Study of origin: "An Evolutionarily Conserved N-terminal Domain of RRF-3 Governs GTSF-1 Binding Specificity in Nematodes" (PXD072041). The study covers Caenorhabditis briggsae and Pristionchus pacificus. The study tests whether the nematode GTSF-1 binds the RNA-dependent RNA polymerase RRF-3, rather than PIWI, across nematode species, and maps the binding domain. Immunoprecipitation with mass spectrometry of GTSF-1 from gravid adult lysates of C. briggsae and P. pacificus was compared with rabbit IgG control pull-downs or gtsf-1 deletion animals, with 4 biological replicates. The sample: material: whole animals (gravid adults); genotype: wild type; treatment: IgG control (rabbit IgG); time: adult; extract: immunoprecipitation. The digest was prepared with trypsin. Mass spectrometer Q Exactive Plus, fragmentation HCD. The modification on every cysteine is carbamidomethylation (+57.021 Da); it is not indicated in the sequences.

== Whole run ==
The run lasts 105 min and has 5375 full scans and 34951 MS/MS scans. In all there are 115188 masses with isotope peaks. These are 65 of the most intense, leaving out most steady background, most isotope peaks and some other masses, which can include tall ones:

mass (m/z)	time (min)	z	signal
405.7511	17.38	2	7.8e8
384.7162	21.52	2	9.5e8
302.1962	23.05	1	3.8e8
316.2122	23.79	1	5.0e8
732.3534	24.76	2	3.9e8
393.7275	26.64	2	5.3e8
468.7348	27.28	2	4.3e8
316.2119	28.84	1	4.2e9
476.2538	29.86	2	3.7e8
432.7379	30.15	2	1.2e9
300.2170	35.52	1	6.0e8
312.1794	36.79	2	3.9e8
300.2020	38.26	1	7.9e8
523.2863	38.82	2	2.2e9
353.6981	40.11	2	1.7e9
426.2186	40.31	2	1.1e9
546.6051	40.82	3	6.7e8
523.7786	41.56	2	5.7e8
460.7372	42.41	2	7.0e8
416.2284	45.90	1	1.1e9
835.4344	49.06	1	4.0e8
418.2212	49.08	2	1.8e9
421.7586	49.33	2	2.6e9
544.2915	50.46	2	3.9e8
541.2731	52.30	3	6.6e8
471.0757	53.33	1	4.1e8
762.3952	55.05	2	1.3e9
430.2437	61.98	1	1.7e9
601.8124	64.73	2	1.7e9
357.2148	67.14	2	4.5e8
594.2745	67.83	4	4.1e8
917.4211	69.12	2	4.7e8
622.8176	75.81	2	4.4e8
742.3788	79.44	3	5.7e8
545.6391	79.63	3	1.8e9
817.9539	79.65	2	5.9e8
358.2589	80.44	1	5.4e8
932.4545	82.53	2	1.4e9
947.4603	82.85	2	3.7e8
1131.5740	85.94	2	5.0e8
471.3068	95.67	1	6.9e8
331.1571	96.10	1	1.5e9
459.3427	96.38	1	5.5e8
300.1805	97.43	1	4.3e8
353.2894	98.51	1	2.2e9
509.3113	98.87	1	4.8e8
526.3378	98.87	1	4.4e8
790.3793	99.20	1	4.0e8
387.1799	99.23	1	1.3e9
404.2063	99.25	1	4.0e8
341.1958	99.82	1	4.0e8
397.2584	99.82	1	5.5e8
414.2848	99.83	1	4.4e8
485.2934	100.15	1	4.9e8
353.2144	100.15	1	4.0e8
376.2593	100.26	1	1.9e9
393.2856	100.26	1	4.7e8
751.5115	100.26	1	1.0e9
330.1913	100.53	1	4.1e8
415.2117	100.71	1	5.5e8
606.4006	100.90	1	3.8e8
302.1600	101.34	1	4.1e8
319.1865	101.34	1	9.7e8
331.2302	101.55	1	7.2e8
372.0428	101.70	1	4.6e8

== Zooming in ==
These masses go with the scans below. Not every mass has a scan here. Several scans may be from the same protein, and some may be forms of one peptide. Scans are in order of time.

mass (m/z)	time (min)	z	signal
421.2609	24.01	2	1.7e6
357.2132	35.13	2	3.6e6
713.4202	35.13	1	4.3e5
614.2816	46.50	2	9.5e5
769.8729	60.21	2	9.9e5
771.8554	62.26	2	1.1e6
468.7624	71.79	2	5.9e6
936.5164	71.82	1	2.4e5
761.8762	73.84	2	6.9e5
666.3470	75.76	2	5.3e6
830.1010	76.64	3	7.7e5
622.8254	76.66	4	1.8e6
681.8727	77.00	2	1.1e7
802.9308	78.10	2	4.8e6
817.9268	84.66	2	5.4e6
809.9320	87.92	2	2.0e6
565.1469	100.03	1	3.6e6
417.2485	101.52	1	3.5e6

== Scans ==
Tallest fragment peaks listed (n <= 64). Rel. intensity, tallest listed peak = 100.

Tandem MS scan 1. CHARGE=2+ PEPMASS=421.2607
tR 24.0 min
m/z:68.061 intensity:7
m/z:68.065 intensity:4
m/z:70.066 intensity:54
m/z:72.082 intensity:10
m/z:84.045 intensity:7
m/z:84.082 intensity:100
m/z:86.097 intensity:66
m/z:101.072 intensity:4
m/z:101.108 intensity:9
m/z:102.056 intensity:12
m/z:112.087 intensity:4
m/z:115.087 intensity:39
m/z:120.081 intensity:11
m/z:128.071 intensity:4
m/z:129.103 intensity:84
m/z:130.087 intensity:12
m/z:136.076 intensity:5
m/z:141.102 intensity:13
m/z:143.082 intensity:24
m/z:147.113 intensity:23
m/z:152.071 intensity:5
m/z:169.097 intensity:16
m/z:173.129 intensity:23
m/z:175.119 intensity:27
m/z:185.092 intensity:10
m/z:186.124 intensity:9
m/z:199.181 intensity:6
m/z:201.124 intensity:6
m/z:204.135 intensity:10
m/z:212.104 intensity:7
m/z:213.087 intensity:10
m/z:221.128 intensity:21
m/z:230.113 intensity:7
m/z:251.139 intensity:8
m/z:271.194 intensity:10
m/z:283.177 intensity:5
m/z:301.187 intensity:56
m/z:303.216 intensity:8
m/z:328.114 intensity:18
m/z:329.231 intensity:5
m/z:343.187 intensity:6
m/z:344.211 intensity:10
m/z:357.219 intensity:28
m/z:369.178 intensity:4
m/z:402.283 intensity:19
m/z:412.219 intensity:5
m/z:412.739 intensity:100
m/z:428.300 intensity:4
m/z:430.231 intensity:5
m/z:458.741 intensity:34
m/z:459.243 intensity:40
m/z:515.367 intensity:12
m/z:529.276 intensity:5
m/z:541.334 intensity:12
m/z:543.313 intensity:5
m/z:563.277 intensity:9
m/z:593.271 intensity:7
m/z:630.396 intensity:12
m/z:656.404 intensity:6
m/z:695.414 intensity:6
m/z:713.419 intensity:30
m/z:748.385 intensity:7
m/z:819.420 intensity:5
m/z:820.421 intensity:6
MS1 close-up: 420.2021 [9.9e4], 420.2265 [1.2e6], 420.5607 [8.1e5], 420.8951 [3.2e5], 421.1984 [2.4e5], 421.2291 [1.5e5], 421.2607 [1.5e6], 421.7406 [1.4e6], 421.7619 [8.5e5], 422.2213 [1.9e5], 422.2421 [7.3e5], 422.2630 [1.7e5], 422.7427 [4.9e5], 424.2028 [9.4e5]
Top hit: KGLIEPGK (0.99)
Source protein: Cysteine synthase (WBGene00098733, A0A2A6B6X3, Pristionchus pacificus)
Fragment annotation: imm. P at 70.066, imm. E-H2O at 84.045, imm. K-NH3 at 84.082, imm. L/I at 86.097, a1 at 101.108, imm. E at 102.056, y1-H2O at 129.103, y1-NH3 at 130.087, y1 at 147.113, b2-NH3 at 169.097, b2 at 186.124, y2 at 204.135, y3-H2O at 283.177, y3 at 301.187, y7^2+ at 357.219, y4-H2O at 412.219, y4 at 430.231, b5 at 541.334, y5 at 543.313, y6 at 656.404, b7 at 695.414, y7 at 713.419

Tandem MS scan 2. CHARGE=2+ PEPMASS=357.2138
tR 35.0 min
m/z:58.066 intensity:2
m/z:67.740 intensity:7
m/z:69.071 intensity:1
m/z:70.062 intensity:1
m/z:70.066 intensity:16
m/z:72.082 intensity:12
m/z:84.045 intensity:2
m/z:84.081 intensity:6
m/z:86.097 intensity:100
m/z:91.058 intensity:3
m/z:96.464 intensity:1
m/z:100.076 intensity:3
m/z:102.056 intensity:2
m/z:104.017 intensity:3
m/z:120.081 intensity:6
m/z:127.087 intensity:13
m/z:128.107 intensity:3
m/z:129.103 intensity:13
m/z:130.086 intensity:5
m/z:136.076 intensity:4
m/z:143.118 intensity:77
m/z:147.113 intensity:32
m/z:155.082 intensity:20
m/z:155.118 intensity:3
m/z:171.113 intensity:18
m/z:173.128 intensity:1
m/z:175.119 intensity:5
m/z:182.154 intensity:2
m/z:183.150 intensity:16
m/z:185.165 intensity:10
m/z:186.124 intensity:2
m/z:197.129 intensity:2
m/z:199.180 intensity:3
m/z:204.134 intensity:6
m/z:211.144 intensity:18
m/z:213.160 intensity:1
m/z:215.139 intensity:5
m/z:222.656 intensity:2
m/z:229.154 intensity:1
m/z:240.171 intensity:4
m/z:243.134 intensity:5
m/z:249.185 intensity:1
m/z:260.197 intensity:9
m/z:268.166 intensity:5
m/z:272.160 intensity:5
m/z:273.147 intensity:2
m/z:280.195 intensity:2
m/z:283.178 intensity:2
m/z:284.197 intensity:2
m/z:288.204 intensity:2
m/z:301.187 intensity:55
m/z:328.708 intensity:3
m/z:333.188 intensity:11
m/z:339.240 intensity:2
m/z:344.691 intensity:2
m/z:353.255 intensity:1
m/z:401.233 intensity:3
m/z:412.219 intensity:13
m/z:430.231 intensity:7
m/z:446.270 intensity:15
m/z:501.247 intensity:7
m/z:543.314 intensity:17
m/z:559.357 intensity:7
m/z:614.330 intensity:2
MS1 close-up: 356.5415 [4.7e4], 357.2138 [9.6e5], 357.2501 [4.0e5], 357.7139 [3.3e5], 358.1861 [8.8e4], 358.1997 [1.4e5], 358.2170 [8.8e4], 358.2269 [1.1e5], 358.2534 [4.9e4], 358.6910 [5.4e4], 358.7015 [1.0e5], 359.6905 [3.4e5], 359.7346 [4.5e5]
Relative to scan 1, the neutral mass is about 128.09 Da lighter. Recurring here: that scan's y1, y2, y3, y4 and y5.
Top hit: GLIEPGK (0.90)
Source protein: Cysteine synthase (WBGene00098733, A0A2A6B6X3, Pristionchus pacificus)
Fragment annotation: imm. P at 70.066, imm. E-H2O at 84.045, imm. K-NH3 at 84.081, imm. L/I at 86.097, imm. E at 102.056, int(PG-CO) at 127.087, y1-H2O at 129.103, y1-NH3 at 130.086, a2 at 143.118, y1 at 147.113, int(PG) at 155.082, b2 at 171.113, y2-H2O at 186.124, y2 at 204.134, int(IE-CO) at 215.139, int(IE) at 243.134, y5^2+ at 272.160, y3-H2O at 283.178, b3 at 284.197, y3 at 301.187, y4-H2O at 412.219, y4 at 430.231, y5 at 543.314

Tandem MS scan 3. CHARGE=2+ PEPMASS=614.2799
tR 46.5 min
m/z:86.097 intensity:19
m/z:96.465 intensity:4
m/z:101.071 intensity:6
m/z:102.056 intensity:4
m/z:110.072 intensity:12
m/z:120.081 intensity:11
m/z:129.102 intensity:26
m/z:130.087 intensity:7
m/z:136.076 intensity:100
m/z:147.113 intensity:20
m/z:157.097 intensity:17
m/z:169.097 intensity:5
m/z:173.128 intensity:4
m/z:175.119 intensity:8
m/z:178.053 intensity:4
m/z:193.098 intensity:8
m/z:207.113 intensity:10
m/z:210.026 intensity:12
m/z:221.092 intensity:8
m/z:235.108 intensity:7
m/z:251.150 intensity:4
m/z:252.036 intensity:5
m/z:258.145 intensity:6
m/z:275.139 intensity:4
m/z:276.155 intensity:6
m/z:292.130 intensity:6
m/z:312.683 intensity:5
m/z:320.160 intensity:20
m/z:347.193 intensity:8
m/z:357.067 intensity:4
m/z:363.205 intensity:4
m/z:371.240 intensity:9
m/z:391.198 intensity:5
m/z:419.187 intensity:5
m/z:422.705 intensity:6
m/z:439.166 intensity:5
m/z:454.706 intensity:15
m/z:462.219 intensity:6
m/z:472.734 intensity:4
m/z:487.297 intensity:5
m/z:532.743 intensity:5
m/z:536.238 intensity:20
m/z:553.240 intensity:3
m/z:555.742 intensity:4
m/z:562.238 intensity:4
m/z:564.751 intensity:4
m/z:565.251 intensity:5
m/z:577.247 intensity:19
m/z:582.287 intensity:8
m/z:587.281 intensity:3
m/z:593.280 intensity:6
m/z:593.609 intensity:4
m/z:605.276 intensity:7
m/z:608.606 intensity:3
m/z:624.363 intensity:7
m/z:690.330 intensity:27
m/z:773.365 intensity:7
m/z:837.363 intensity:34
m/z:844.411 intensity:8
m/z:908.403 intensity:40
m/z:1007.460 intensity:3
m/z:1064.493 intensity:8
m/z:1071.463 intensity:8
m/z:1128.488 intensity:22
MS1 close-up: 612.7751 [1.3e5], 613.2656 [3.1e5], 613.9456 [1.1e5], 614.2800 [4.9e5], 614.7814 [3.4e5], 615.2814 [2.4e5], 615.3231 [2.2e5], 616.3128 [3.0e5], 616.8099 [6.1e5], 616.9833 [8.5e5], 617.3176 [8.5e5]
Top hit: VGYAM(ox)IDDAEK (0.99)
Source protein: Cysteine synthase (WBGene00098733, A0A2A6B6X3, Pristionchus pacificus)
Fragment annotation: imm. L/I at 86.097, imm. E at 102.056, a2 at 129.102, y1-NH3 at 130.087, imm. Y at 136.076, y1 at 147.113, b2 at 157.097, int(GY-CO) at 193.098, int(YA-CO) at 207.113, int(GY) at 221.092, int(YA) at 235.108, y2-H2O at 258.145, y2 at 276.155, int(GYA) at 292.130, b3 at 320.160, y3 at 347.193, a4 at 363.205, b4 at 391.198, y7^2+ at 419.187, y8-CH4SO^2+ at 422.705, int(GYAM(ox)) at 439.166, y8^2+ at 454.706, y4 at 462.219, y9^2+ at 536.238, y10-H2O^2+ at 555.742, y10^2+ at 564.751, y10^2+ iso1 at 565.251, y5 at 577.247, precursor-CH4SO^2+ at 582.287, precursor-H2O^2+ at 605.276, y6 at 690.330, y7-CH4SO at 773.365, y7 at 837.363, y8 at 908.403, y10-CH4SO at 1064.493, y9 at 1071.463, y10 at 1128.488

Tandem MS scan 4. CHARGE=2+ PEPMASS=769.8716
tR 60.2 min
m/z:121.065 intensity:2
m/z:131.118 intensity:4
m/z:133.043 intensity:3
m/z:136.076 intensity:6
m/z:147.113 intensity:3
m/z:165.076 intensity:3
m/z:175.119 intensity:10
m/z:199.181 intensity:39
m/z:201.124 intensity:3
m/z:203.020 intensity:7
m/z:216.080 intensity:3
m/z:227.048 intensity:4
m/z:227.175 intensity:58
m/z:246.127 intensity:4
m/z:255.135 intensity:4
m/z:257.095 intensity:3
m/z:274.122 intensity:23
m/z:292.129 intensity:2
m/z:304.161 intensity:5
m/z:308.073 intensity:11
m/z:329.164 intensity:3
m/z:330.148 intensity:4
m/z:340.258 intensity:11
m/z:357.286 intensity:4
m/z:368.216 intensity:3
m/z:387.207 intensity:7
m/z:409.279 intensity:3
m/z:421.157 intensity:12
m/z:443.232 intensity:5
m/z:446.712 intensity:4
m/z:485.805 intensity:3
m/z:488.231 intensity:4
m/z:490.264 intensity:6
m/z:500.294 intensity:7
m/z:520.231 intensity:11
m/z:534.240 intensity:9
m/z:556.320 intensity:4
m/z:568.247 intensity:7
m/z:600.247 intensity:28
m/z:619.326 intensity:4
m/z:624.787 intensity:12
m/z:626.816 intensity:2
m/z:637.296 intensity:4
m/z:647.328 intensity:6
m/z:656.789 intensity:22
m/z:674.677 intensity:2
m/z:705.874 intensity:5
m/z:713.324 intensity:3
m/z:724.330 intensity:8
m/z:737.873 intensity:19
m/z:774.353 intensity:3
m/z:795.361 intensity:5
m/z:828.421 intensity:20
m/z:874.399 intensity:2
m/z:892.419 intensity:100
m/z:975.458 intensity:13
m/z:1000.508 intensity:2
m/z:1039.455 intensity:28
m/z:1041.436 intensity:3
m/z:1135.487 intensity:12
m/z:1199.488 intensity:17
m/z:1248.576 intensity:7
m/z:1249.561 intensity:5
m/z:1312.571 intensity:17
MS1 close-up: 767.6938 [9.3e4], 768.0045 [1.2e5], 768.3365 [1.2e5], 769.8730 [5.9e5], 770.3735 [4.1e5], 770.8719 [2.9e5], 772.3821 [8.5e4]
Top hit: LILCM(ox)PASM(ox)SVER (0.99)
Source protein: Cysteine synthase (WBGene00098733, A0A2A6B6X3, Pristionchus pacificus)
Fragment annotation: imm. C(cam) at 133.043, y1 at 175.119, a2 at 199.181, b2 at 227.175, int(LC-CO) at 246.127, int(LC) at 274.122, y2 at 304.161, int(CM(ox)) at 308.073, b3 at 340.258, int(ILC) at 387.207, int(LCM(ox)) at 421.157, y8^2+ at 446.712, y9-CH4SO^2+ at 488.231, y4 at 490.264, b4 at 500.294, y9^2+ at 520.231, int(ILCM(ox)) at 534.240, y10-CH4SO^2+ at 568.247, y10^2+ at 600.247, a5 at 619.326, y11-CH4SO^2+ at 624.787, y5 at 637.296, b5 at 647.328, y11^2+ at 656.789, y12^2+ at 713.324, y6 at 724.330, precursor-CH4SO^2+ at 737.873, y7 at 795.361, y8-CH4SO at 828.421, y8-H2O at 874.399, y8 at 892.419, y9-CH4SO at 975.458, y9 at 1039.455, y10-CH4SO at 1135.487, y10 at 1199.488, y11-CH4SO at 1248.576, y11 at 1312.571

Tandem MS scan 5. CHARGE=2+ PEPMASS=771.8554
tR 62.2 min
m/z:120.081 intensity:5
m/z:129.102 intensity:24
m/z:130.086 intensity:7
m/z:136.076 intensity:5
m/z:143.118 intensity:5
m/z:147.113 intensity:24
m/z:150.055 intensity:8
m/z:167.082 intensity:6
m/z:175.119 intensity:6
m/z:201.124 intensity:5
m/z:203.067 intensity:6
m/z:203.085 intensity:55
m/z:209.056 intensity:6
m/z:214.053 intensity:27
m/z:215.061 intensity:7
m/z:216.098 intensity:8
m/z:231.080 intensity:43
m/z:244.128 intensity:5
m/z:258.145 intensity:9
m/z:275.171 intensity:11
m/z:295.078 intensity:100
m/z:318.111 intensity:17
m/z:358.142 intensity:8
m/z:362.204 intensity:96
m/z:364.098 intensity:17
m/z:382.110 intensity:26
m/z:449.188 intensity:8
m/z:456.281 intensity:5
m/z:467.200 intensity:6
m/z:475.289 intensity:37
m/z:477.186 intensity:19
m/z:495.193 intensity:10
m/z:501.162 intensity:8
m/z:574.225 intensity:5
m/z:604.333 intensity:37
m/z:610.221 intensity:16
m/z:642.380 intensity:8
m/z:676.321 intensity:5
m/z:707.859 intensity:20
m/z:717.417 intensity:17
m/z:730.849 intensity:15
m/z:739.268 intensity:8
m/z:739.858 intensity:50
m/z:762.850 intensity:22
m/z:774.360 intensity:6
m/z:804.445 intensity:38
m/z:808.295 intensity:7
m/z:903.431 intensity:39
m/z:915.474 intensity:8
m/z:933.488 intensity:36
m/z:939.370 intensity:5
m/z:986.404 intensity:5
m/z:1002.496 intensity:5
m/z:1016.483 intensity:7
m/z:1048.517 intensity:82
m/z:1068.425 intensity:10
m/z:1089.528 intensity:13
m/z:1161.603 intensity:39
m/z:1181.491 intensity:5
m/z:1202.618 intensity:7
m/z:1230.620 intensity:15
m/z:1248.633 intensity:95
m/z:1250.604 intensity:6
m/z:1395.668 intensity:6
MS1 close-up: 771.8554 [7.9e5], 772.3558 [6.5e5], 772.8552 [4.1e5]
Top hit: M(ox)M(ox)SLDESLEISQK (0.99)
Source protein: Cysteine synthase (WBGene00098733, A0A2A6B6X3, Pristionchus pacificus)
Fragment annotation: y1-H2O at 129.102, y1-NH3 at 130.086, y1 at 147.113, int(SL) at 201.124, int(SQ) at 216.098, b2-CH4SO at 231.080, y2-NH3 at 258.145, y2 at 275.171, b2 at 295.078, b3-CH4SO at 318.111, y3 at 362.204, b3-H2O at 364.098, b3 at 382.110, a4 at 467.200, y4 at 475.289, b4-H2O at 477.186, b4 at 495.193, y5 at 604.333, b5 at 610.221, y6 at 717.417, b6 at 739.268, precursor-CH4SO^2+ at 739.858, precursor-H2O^2+ at 762.850, y7 at 804.445, b7-H2O at 808.295, y8-H2O at 915.474, y8 at 933.488, b8 at 939.370, y9 at 1048.517, b9 at 1068.425, y10 at 1161.603, y11-H2O at 1230.620, y11 at 1248.633, y12 at 1395.668

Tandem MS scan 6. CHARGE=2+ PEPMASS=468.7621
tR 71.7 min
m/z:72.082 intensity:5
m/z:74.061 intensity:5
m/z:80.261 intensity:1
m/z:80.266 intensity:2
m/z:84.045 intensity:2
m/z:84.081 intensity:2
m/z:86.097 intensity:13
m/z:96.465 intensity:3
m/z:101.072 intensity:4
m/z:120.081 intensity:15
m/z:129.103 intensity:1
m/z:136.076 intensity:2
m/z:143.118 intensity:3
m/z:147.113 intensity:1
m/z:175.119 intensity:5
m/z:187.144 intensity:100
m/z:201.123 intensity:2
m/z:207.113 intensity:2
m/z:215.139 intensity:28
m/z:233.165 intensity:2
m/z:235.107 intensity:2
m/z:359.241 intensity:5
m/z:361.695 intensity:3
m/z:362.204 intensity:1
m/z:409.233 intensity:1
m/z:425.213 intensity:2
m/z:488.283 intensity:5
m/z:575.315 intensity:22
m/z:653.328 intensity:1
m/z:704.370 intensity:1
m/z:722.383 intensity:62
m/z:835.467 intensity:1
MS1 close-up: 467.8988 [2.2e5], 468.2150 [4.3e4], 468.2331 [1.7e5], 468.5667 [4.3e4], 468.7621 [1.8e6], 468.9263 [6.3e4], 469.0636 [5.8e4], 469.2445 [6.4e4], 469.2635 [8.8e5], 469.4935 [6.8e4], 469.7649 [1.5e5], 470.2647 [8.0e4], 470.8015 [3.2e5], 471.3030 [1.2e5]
Top hit: TLFSEALR (0.99)
Source protein: Cysteine synthase (WBGene00098733, A0A2A6B6X3, Pristionchus pacificus)
Fragment annotation: a1 at 74.061, imm. E-H2O at 84.045, imm. L/I at 86.097, imm. F at 120.081, y1 at 175.119, a2 at 187.144, int(FS-CO) at 207.113, b2 at 215.139, int(FS) at 235.107, y3 at 359.241, y6^2+ at 361.695, b3 at 362.204, y7-H2O^2+ at 409.233, y4 at 488.283, y5 at 575.315, y6-H2O at 704.370, y6 at 722.383, y7 at 835.467

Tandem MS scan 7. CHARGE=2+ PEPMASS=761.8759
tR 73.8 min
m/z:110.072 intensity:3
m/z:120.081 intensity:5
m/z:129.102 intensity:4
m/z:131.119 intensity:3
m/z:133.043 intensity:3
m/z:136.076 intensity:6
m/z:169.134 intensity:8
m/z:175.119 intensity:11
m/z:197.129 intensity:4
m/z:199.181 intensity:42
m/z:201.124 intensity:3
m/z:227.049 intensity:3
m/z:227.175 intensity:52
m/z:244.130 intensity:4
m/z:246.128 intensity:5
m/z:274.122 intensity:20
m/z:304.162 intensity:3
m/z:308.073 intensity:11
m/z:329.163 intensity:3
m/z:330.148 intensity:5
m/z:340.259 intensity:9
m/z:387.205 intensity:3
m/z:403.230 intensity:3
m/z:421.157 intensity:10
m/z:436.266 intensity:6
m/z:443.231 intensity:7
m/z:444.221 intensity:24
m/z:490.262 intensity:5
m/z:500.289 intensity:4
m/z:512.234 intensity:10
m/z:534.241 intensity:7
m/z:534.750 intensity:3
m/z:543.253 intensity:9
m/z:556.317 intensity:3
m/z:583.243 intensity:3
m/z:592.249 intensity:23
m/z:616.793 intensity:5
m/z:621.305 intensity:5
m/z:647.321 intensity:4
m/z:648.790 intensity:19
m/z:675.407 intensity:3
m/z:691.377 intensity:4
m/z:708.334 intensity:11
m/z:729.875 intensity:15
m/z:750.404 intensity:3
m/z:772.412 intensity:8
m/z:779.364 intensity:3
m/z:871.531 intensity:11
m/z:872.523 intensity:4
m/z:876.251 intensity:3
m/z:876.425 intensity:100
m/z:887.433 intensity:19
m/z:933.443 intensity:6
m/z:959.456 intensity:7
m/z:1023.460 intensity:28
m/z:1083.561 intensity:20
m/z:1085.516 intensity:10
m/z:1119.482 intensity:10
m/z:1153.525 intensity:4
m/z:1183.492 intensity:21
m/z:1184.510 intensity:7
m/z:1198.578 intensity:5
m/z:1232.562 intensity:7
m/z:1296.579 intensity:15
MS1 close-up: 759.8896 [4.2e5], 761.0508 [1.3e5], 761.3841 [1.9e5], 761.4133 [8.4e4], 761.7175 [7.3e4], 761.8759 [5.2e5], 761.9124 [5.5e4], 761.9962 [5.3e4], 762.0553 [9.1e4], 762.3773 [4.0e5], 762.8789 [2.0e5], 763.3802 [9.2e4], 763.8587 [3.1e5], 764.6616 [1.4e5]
Relative to scan 4, the neutral mass is about 15.99 Da lighter. Shared peaks include that scan's b2, b3, b4, b5, y1, y2 and y4. Shifted by that mass, divided by the ion's charge: that scan's y5 to 621.305, y6 to 708.334, y8 to 876.425, y9 to 1023.460, y9^2+ to 512.234.
Top hit: LILCM(ox)PASMSVER (0.99)
Source protein: Cysteine synthase (WBGene00098733, A0A2A6B6X3, Pristionchus pacificus)
Fragment annotation: imm. C(cam) at 133.043, y1 at 175.119, a2 at 199.181, b2 at 227.175, int(LC-CO) at 246.128, int(LC) at 274.122, y2 at 304.162, int(CM(ox)) at 308.073, b3 at 340.259, int(ILC) at 387.205, y3 at 403.230, int(LCM(ox)) at 421.157, y4 at 490.262, b4 at 500.289, y9^2+ at 512.234, int(ILCM(ox)) at 534.241, y10-H2O^2+ at 583.243, y10^2+ at 592.249, y11-CH4SO^2+ at 616.793, y5 at 621.305, b5 at 647.321, y11^2+ at 648.790, y6 at 708.334, precursor-CH4SO^2+ at 729.875, y8 at 876.425, y9-CH4SO at 959.456, y9 at 1023.460, y10 at 1183.492, y11 at 1296.579

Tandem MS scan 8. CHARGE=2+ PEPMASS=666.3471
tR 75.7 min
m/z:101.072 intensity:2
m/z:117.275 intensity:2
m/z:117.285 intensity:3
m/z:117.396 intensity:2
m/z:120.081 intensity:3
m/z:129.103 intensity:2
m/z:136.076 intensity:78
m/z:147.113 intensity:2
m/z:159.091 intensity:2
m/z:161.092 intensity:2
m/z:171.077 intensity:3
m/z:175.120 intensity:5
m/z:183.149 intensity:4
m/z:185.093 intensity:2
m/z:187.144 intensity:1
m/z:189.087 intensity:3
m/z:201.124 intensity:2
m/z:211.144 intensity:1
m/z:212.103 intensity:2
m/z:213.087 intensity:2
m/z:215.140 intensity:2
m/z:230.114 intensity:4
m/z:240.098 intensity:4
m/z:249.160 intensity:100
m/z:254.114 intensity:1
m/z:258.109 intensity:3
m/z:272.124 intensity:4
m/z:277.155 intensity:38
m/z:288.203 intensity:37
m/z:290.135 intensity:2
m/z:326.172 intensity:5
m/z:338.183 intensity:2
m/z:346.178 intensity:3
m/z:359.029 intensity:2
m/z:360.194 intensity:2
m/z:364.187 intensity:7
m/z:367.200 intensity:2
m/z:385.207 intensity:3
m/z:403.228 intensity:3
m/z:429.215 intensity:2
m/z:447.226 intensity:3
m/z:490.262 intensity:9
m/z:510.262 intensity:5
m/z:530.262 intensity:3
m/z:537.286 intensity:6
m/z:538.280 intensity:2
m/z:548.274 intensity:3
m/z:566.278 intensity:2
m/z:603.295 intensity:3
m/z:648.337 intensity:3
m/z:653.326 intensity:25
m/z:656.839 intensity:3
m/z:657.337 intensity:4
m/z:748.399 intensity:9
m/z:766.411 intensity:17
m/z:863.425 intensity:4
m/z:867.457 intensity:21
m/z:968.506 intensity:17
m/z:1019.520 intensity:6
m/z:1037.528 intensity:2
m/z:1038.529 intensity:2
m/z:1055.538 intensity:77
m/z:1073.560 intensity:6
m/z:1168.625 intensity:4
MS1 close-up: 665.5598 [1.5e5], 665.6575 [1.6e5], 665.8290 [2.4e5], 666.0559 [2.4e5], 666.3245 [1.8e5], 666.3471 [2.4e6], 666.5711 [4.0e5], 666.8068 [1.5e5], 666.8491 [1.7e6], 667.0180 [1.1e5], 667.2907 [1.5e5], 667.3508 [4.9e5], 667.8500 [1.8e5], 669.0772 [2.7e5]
Top hit: YLSTTLYSDIR (0.99)
Source protein: Cysteine synthase (WBGene00098733, A0A2A6B6X3, Pristionchus pacificus)
Fragment annotation: imm. Y at 136.076, int(ST-CO) at 161.092, int(ST-H2O) at 171.077, y1 at 175.120, int(TL-CO) at 187.144, int(ST) at 189.087, int(LS) at 201.124, int(TL) at 215.140, a2 at 249.160, int(STT-H2O) at 272.124, b2 at 277.155, y2 at 288.203, int(STT) at 290.135, b3-H2O at 346.178, b3 at 364.187, y3 at 403.228, b4-H2O at 447.226, y4 at 490.262, b5-H2O at 548.274, b5 at 566.278, y5 at 653.326, precursor-H2O^2+ at 657.337, y6-H2O at 748.399, y6 at 766.411, y7 at 867.457, y8 at 968.506, y9-H2O at 1037.528, y9-H2O iso1 at 1038.529, y9 at 1055.538, y10 at 1168.625

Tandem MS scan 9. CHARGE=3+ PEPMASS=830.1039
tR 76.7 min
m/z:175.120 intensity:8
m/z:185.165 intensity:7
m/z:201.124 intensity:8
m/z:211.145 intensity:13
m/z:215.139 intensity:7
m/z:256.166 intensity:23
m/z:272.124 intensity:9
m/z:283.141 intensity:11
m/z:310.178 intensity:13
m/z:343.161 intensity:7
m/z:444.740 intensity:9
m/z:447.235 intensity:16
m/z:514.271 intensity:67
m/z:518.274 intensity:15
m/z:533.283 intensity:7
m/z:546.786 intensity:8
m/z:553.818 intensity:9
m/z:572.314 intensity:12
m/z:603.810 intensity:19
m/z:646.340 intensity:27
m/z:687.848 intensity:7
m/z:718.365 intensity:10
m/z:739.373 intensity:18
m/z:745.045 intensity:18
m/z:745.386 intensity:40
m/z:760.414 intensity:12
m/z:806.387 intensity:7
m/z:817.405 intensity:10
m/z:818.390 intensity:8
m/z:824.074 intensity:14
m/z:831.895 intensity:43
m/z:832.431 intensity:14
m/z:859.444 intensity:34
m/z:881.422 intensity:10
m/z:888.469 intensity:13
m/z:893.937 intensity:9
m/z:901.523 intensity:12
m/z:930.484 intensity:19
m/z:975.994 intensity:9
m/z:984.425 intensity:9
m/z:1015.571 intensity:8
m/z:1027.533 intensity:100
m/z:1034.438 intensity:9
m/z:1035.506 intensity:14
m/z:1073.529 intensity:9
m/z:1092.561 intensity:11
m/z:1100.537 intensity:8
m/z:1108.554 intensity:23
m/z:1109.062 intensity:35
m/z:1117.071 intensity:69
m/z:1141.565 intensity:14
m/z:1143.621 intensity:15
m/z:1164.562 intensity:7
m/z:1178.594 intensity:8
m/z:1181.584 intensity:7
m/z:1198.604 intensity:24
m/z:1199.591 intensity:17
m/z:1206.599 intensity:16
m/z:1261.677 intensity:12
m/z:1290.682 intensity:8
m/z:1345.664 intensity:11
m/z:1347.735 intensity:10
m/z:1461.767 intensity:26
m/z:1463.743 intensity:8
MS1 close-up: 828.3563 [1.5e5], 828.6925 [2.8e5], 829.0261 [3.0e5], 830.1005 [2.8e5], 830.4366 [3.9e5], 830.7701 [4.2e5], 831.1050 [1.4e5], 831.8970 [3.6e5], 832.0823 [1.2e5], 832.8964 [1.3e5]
Top hit: AAIPNAHILNQFGNPANVQAHYK (0.99)
Source protein: Cysteine synthase (WBGene00098733, A0A2A6B6X3, Pristionchus pacificus)
Fragment annotation: int(IP) at 211.145, b3 at 256.166, int(PNA) at 283.141, y2 at 310.178, y3 at 447.235, y9^2+ at 514.271, y4 at 518.274, int(PNAHI) at 533.283, b11^2+ at 572.314, y5 at 646.340, y20^3+ at 745.045, y6 at 745.386, y7 at 859.444, b9 at 901.523, y8 at 930.484, y17^2+ at 975.994, b10 at 1015.571, y9 at 1027.533, y20-NH3^2+ at 1108.554, y20-NH3^2+ iso1 at 1109.062, y20^2+ at 1117.071, y10 at 1141.565, b11 at 1143.621, y11-NH3 at 1181.584, y11 at 1198.604, b12 at 1290.682, y12 at 1345.664, b13 at 1347.735, b14 at 1461.767

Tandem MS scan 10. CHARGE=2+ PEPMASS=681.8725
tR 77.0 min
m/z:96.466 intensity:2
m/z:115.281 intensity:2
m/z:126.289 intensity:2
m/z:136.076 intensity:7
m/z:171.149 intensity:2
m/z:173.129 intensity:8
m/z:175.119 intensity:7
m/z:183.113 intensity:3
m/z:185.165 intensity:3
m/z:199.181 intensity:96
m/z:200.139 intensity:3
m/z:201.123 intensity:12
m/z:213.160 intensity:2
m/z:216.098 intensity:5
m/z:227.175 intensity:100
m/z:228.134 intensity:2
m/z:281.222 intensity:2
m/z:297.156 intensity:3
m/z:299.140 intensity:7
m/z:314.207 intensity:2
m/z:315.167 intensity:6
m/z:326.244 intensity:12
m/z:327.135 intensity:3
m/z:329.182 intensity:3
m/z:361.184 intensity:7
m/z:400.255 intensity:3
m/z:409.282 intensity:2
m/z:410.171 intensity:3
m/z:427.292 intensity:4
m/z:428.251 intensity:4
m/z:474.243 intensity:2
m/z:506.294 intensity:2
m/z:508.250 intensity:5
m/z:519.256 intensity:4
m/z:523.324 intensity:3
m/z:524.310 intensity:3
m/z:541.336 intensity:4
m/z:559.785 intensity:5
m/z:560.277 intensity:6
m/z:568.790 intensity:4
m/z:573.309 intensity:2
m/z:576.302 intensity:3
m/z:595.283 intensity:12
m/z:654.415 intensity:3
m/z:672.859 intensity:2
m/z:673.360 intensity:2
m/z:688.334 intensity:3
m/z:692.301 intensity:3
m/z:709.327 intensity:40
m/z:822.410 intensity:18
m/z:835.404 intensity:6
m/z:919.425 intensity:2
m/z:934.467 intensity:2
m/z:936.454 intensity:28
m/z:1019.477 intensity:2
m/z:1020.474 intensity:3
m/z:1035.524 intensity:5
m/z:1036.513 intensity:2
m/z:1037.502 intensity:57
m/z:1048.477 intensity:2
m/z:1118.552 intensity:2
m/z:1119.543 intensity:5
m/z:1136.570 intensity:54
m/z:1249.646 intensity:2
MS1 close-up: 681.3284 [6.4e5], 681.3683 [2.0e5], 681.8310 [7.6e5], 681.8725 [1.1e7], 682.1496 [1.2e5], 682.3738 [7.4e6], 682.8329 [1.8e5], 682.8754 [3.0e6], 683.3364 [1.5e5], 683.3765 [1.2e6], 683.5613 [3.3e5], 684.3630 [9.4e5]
Top hit: LIVTNINSFGER (0.99)
Source protein: Cysteine synthase (WBGene00098733, A0A2A6B6X3, Pristionchus pacificus)
Fragment annotation: int(VT-CO) at 173.129, y1 at 175.119, int(VT-H2O) at 183.113, int(IV-CO) at 185.165, a2 at 199.181, int(NI-CO) at 200.139, int(VT) at 201.123, int(IV) at 213.160, int(TN) at 216.098, b2 at 227.175, int(NI) at 228.134, int(VTN-H2O) at 297.156, int(IVT) at 314.207, int(VTN) at 315.167, b3 at 326.244, int(TNI) at 329.182, y3 at 361.184, b4-H2O at 409.282, b4 at 427.292, int(IVTN) at 428.251, y4 at 508.250, y9^2+ at 519.256, b5-H2O at 523.324, b5-NH3 at 524.310, b5 at 541.336, y10-H2O^2+ at 559.785, y10-NH3^2+ at 560.277, y10^2+ at 568.790, y5 at 595.283, b6 at 654.415, precursor-NH3^2+ at 673.360, y6-NH3 at 692.301, y6 at 709.327, y7 at 822.410, y8-NH3 at 919.425, y8 at 936.454, y9-NH3 at 1020.474, y9 at 1037.502, y10-H2O at 1118.552, y10-NH3 at 1119.543, y10 at 1136.570, y11 at 1249.646

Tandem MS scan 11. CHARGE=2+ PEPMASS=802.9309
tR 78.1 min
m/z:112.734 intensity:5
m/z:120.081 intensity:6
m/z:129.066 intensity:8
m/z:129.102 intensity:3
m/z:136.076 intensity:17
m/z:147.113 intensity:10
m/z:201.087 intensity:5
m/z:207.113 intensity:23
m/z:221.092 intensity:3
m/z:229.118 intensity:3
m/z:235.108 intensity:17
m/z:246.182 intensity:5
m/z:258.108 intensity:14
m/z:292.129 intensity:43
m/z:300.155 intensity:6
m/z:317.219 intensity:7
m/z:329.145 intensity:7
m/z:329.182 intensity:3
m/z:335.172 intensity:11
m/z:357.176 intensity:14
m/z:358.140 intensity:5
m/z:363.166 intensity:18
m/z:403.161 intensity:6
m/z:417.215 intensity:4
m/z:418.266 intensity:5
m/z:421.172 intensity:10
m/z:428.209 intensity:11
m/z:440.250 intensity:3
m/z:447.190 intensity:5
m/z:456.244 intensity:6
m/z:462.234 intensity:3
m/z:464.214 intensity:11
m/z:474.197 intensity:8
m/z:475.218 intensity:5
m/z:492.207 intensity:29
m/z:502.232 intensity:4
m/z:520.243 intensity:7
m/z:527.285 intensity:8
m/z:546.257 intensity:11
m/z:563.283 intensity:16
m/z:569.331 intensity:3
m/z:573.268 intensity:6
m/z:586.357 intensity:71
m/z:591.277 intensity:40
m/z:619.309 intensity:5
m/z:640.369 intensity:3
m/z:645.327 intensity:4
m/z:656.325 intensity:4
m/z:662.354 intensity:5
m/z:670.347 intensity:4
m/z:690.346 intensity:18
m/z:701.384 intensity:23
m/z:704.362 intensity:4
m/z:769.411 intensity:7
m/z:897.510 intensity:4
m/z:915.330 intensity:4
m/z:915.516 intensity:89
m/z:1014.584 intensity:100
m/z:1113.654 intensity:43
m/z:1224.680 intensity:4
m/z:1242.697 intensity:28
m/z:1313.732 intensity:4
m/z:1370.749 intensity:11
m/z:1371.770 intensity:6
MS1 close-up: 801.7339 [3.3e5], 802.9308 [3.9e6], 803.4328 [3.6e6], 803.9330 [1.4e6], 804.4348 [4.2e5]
Top hit: AYGAEVVLTDPATAVK (0.99)
Source protein: Cysteine synthase (WBGene00098733, A0A2A6B6X3, Pristionchus pacificus)
Fragment annotation: int(GA) at 129.066, y1-H2O at 129.102, imm. Y at 136.076, y1 at 147.113, int(AE) at 201.087, a2 at 207.113, int(YG) at 221.092, int(EV) at 229.118, b2 at 235.108, y2 at 246.182, int(GAE) at 258.108, b3 at 292.129, int(AEV) at 300.155, y3 at 317.219, a4 at 335.172, int(GAEV) at 357.176, b4 at 363.166, y4 at 418.266, int(YGAE) at 421.172, int(PATAV) at 440.250, a5 at 464.214, b5-H2O at 474.197, b5 at 492.207, a6 at 563.283, y6-NH3 at 569.331, b6-H2O at 573.268, y6 at 586.357, b6 at 591.277, a7 at 662.354, b7 at 690.346, y7 at 701.384, y9-H2O at 897.510, y9 at 915.516, y10 at 1014.584, y11 at 1113.654, y12-H2O at 1224.680, y12 at 1242.697, y13 at 1313.732, y14 at 1370.749

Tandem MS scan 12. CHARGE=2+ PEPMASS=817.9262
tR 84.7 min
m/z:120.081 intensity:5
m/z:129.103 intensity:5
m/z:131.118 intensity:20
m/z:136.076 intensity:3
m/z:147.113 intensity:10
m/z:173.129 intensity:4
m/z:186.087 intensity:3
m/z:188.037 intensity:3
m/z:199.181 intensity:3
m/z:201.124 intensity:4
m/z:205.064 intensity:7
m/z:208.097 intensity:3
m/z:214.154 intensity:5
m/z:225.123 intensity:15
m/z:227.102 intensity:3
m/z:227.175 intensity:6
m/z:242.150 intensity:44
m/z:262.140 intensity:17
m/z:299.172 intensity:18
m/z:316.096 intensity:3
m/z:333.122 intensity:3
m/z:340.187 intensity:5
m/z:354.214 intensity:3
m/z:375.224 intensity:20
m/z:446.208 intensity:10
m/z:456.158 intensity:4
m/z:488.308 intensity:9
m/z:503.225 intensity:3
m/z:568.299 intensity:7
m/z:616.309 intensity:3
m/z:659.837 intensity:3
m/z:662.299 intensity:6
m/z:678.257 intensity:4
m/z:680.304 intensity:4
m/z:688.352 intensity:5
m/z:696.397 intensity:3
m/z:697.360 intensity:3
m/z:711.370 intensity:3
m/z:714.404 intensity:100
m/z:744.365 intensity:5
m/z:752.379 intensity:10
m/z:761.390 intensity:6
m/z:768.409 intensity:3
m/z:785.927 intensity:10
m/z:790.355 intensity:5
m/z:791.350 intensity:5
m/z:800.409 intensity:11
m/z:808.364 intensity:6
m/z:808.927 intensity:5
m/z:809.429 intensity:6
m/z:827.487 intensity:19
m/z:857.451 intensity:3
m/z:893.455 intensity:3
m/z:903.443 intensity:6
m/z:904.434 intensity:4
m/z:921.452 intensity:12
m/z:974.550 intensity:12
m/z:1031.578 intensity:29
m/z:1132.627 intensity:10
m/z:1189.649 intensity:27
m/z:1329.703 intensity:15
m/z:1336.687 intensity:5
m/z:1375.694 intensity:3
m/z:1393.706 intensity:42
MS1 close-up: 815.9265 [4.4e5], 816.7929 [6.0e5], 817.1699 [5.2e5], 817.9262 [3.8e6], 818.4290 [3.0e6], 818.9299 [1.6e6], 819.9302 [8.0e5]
Top hit: IQGM(ox)GTGFIPEILDK (0.99)
Source protein: Cysteine synthase (WBGene00098733, A0A2A6B6X3, Pristionchus pacificus)
Fragment annotation: imm. F at 120.081, y1-H2O at 129.103, y1 at 147.113, int(QG) at 186.087, int(IL-CO) at 199.181, int(GM(ox)) at 205.064, a2 at 214.154, b2-NH3 at 225.123, int(PE) at 227.102, int(IL) at 227.175, b2 at 242.150, y2 at 262.140, b3 at 299.172, int(QGM(ox)) at 333.122, int(IPE) at 340.187, y3 at 375.224, b4 at 446.208, y4 at 488.308, b5 at 503.225, int(PEILD) at 568.299, y12-H2O^2+ at 659.837, y13-H2O^2+ at 688.352, y6-H2O at 696.397, y13^2+ at 697.360, y6 at 714.404, b8-CH4SO at 744.365, y14-H2O^2+ at 752.379, y14^2+ at 761.390, precursor-CH4SO^2+ at 785.927, b8-H2O at 790.355, b8 at 808.364, precursor-H2O^2+ at 808.927, precursor-H2O^2+ iso1 at 809.429, y7 at 827.487, b9-CH4SO at 857.451, a9 at 893.455, b9-H2O at 903.443, b9 at 921.452, y8 at 974.550, y9 at 1031.578, y10 at 1132.627, y11 at 1189.649, y13-CH4SO at 1329.703, y12 at 1336.687, y13-H2O at 1375.694, y13 at 1393.706

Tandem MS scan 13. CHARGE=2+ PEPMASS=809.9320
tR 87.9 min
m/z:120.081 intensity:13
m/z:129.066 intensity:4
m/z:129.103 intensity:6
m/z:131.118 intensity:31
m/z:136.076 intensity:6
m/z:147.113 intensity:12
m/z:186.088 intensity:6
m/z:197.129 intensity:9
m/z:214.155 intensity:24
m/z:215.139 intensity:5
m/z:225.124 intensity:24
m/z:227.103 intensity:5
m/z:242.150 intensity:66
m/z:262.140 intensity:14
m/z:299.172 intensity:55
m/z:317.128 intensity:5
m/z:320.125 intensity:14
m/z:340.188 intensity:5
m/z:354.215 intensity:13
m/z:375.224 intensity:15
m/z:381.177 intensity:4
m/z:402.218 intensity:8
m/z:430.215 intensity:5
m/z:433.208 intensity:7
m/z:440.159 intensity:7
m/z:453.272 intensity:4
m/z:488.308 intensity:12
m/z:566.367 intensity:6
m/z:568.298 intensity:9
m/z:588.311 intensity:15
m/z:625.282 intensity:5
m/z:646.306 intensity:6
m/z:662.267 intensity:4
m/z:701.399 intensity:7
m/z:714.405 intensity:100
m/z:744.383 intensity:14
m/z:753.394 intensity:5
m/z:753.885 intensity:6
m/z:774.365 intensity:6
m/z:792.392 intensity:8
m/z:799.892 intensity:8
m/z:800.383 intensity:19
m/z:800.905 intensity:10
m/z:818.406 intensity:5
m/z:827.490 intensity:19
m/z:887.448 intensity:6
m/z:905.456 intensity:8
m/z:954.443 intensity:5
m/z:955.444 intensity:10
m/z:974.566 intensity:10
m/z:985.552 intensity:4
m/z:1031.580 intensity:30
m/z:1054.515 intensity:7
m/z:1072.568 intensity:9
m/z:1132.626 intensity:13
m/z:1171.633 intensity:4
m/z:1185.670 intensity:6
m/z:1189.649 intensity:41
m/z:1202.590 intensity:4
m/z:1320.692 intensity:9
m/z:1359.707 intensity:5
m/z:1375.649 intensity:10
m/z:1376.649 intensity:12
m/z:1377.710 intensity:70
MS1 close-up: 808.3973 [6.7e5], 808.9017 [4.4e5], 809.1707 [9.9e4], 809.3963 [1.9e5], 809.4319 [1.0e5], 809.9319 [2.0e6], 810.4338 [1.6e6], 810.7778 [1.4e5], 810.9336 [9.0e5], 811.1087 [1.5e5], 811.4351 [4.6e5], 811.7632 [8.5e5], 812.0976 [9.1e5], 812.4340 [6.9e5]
Against scan 12, this peptide measures about 15.99 Da lighter. The peaks in common include scan 12's y3, y4, y6, y7, y8, y9, y10 and y11. Shifted by that mass, divided by the ion's charge: scan 12's b4 to 430.215, b9 to 905.456, y12 to 1320.692, y13 to 1377.710, y14^2+ to 753.394.
Top hit: IQGMGTGFIPEILDK (0.99)
Source protein: Cysteine synthase (WBGene00098733, A0A2A6B6X3, Pristionchus pacificus)
Fragment annotation: imm. F at 120.081, y1-H2O at 129.103, y1 at 147.113, int(QG) at 186.088, a2 at 214.155, b2-NH3 at 225.124, int(PE) at 227.103, b2 at 242.150, y2 at 262.140, b3 at 299.172, int(QGM) at 317.128, int(IPE) at 340.188, y3 at 375.224, a4 at 402.218, b4 at 430.215, int(IPEI) at 453.272, y4 at 488.308, int(PEILD) at 568.298, y6 at 714.405, y14-H2O^2+ at 744.383, y14^2+ at 753.394, b8-H2O at 774.365, y7 at 827.490, b9-H2O at 887.448, b9 at 905.456, y8 at 974.566, y9 at 1031.580, y10 at 1132.626, y11-H2O at 1171.633, y11 at 1189.649, y12 at 1320.692, y13-H2O at 1359.707, y13 at 1377.710

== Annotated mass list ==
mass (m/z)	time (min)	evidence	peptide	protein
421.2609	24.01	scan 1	KGLIEPGK	Cysteine synthase (A0A2A6B6X3)
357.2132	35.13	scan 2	GLIEPGK	Cysteine synthase (A0A2A6B6X3)
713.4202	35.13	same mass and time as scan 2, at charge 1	GLIEPGK	Cysteine synthase (A0A2A6B6X3)
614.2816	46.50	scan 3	VGYAM(ox)IDDAEK	Cysteine synthase (A0A2A6B6X3)
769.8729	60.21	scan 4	LILCM(ox)PASM(ox)SVER	Cysteine synthase (A0A2A6B6X3)
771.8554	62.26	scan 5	M(ox)M(ox)SLDESLEISQK	Cysteine synthase (A0A2A6B6X3)
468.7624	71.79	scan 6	TLFSEALR	Cysteine synthase (A0A2A6B6X3)
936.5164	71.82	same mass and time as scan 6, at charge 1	TLFSEALR	Cysteine synthase (A0A2A6B6X3)
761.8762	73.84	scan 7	LILCM(ox)PASMSVER	Cysteine synthase (A0A2A6B6X3)
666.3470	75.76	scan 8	YLSTTLYSDIR	Cysteine synthase (A0A2A6B6X3)
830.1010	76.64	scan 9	AAIPNAHILNQFGNPANVQAHYK	Cysteine synthase (A0A2A6B6X3)
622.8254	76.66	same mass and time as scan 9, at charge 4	AAIPNAHILNQFGNPANVQAHYK	Cysteine synthase (A0A2A6B6X3)
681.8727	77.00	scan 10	LIVTNINSFGER	Cysteine synthase (A0A2A6B6X3)
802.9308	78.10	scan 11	AYGAEVVLTDPATAVK	Cysteine synthase (A0A2A6B6X3)
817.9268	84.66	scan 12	IQGM(ox)GTGFIPEILDK	Cysteine synthase (A0A2A6B6X3)
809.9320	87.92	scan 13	IQGMGTGFIPEILDK	Cysteine synthase (A0A2A6B6X3)
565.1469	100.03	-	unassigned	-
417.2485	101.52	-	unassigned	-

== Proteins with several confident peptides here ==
- Scans 1, 2, 3, 4, 5, 6, 7, 8, 9, 10, 11, 12 and 13: 11 peptides of Cysteine synthase (WBGene00098733, A0A2A6B6X3, Pristionchus pacificus). These scans cover residues 440-458, 484-496, 502-517, 528-550, 614-636, 681-703 and 711-723 of its 728 residues.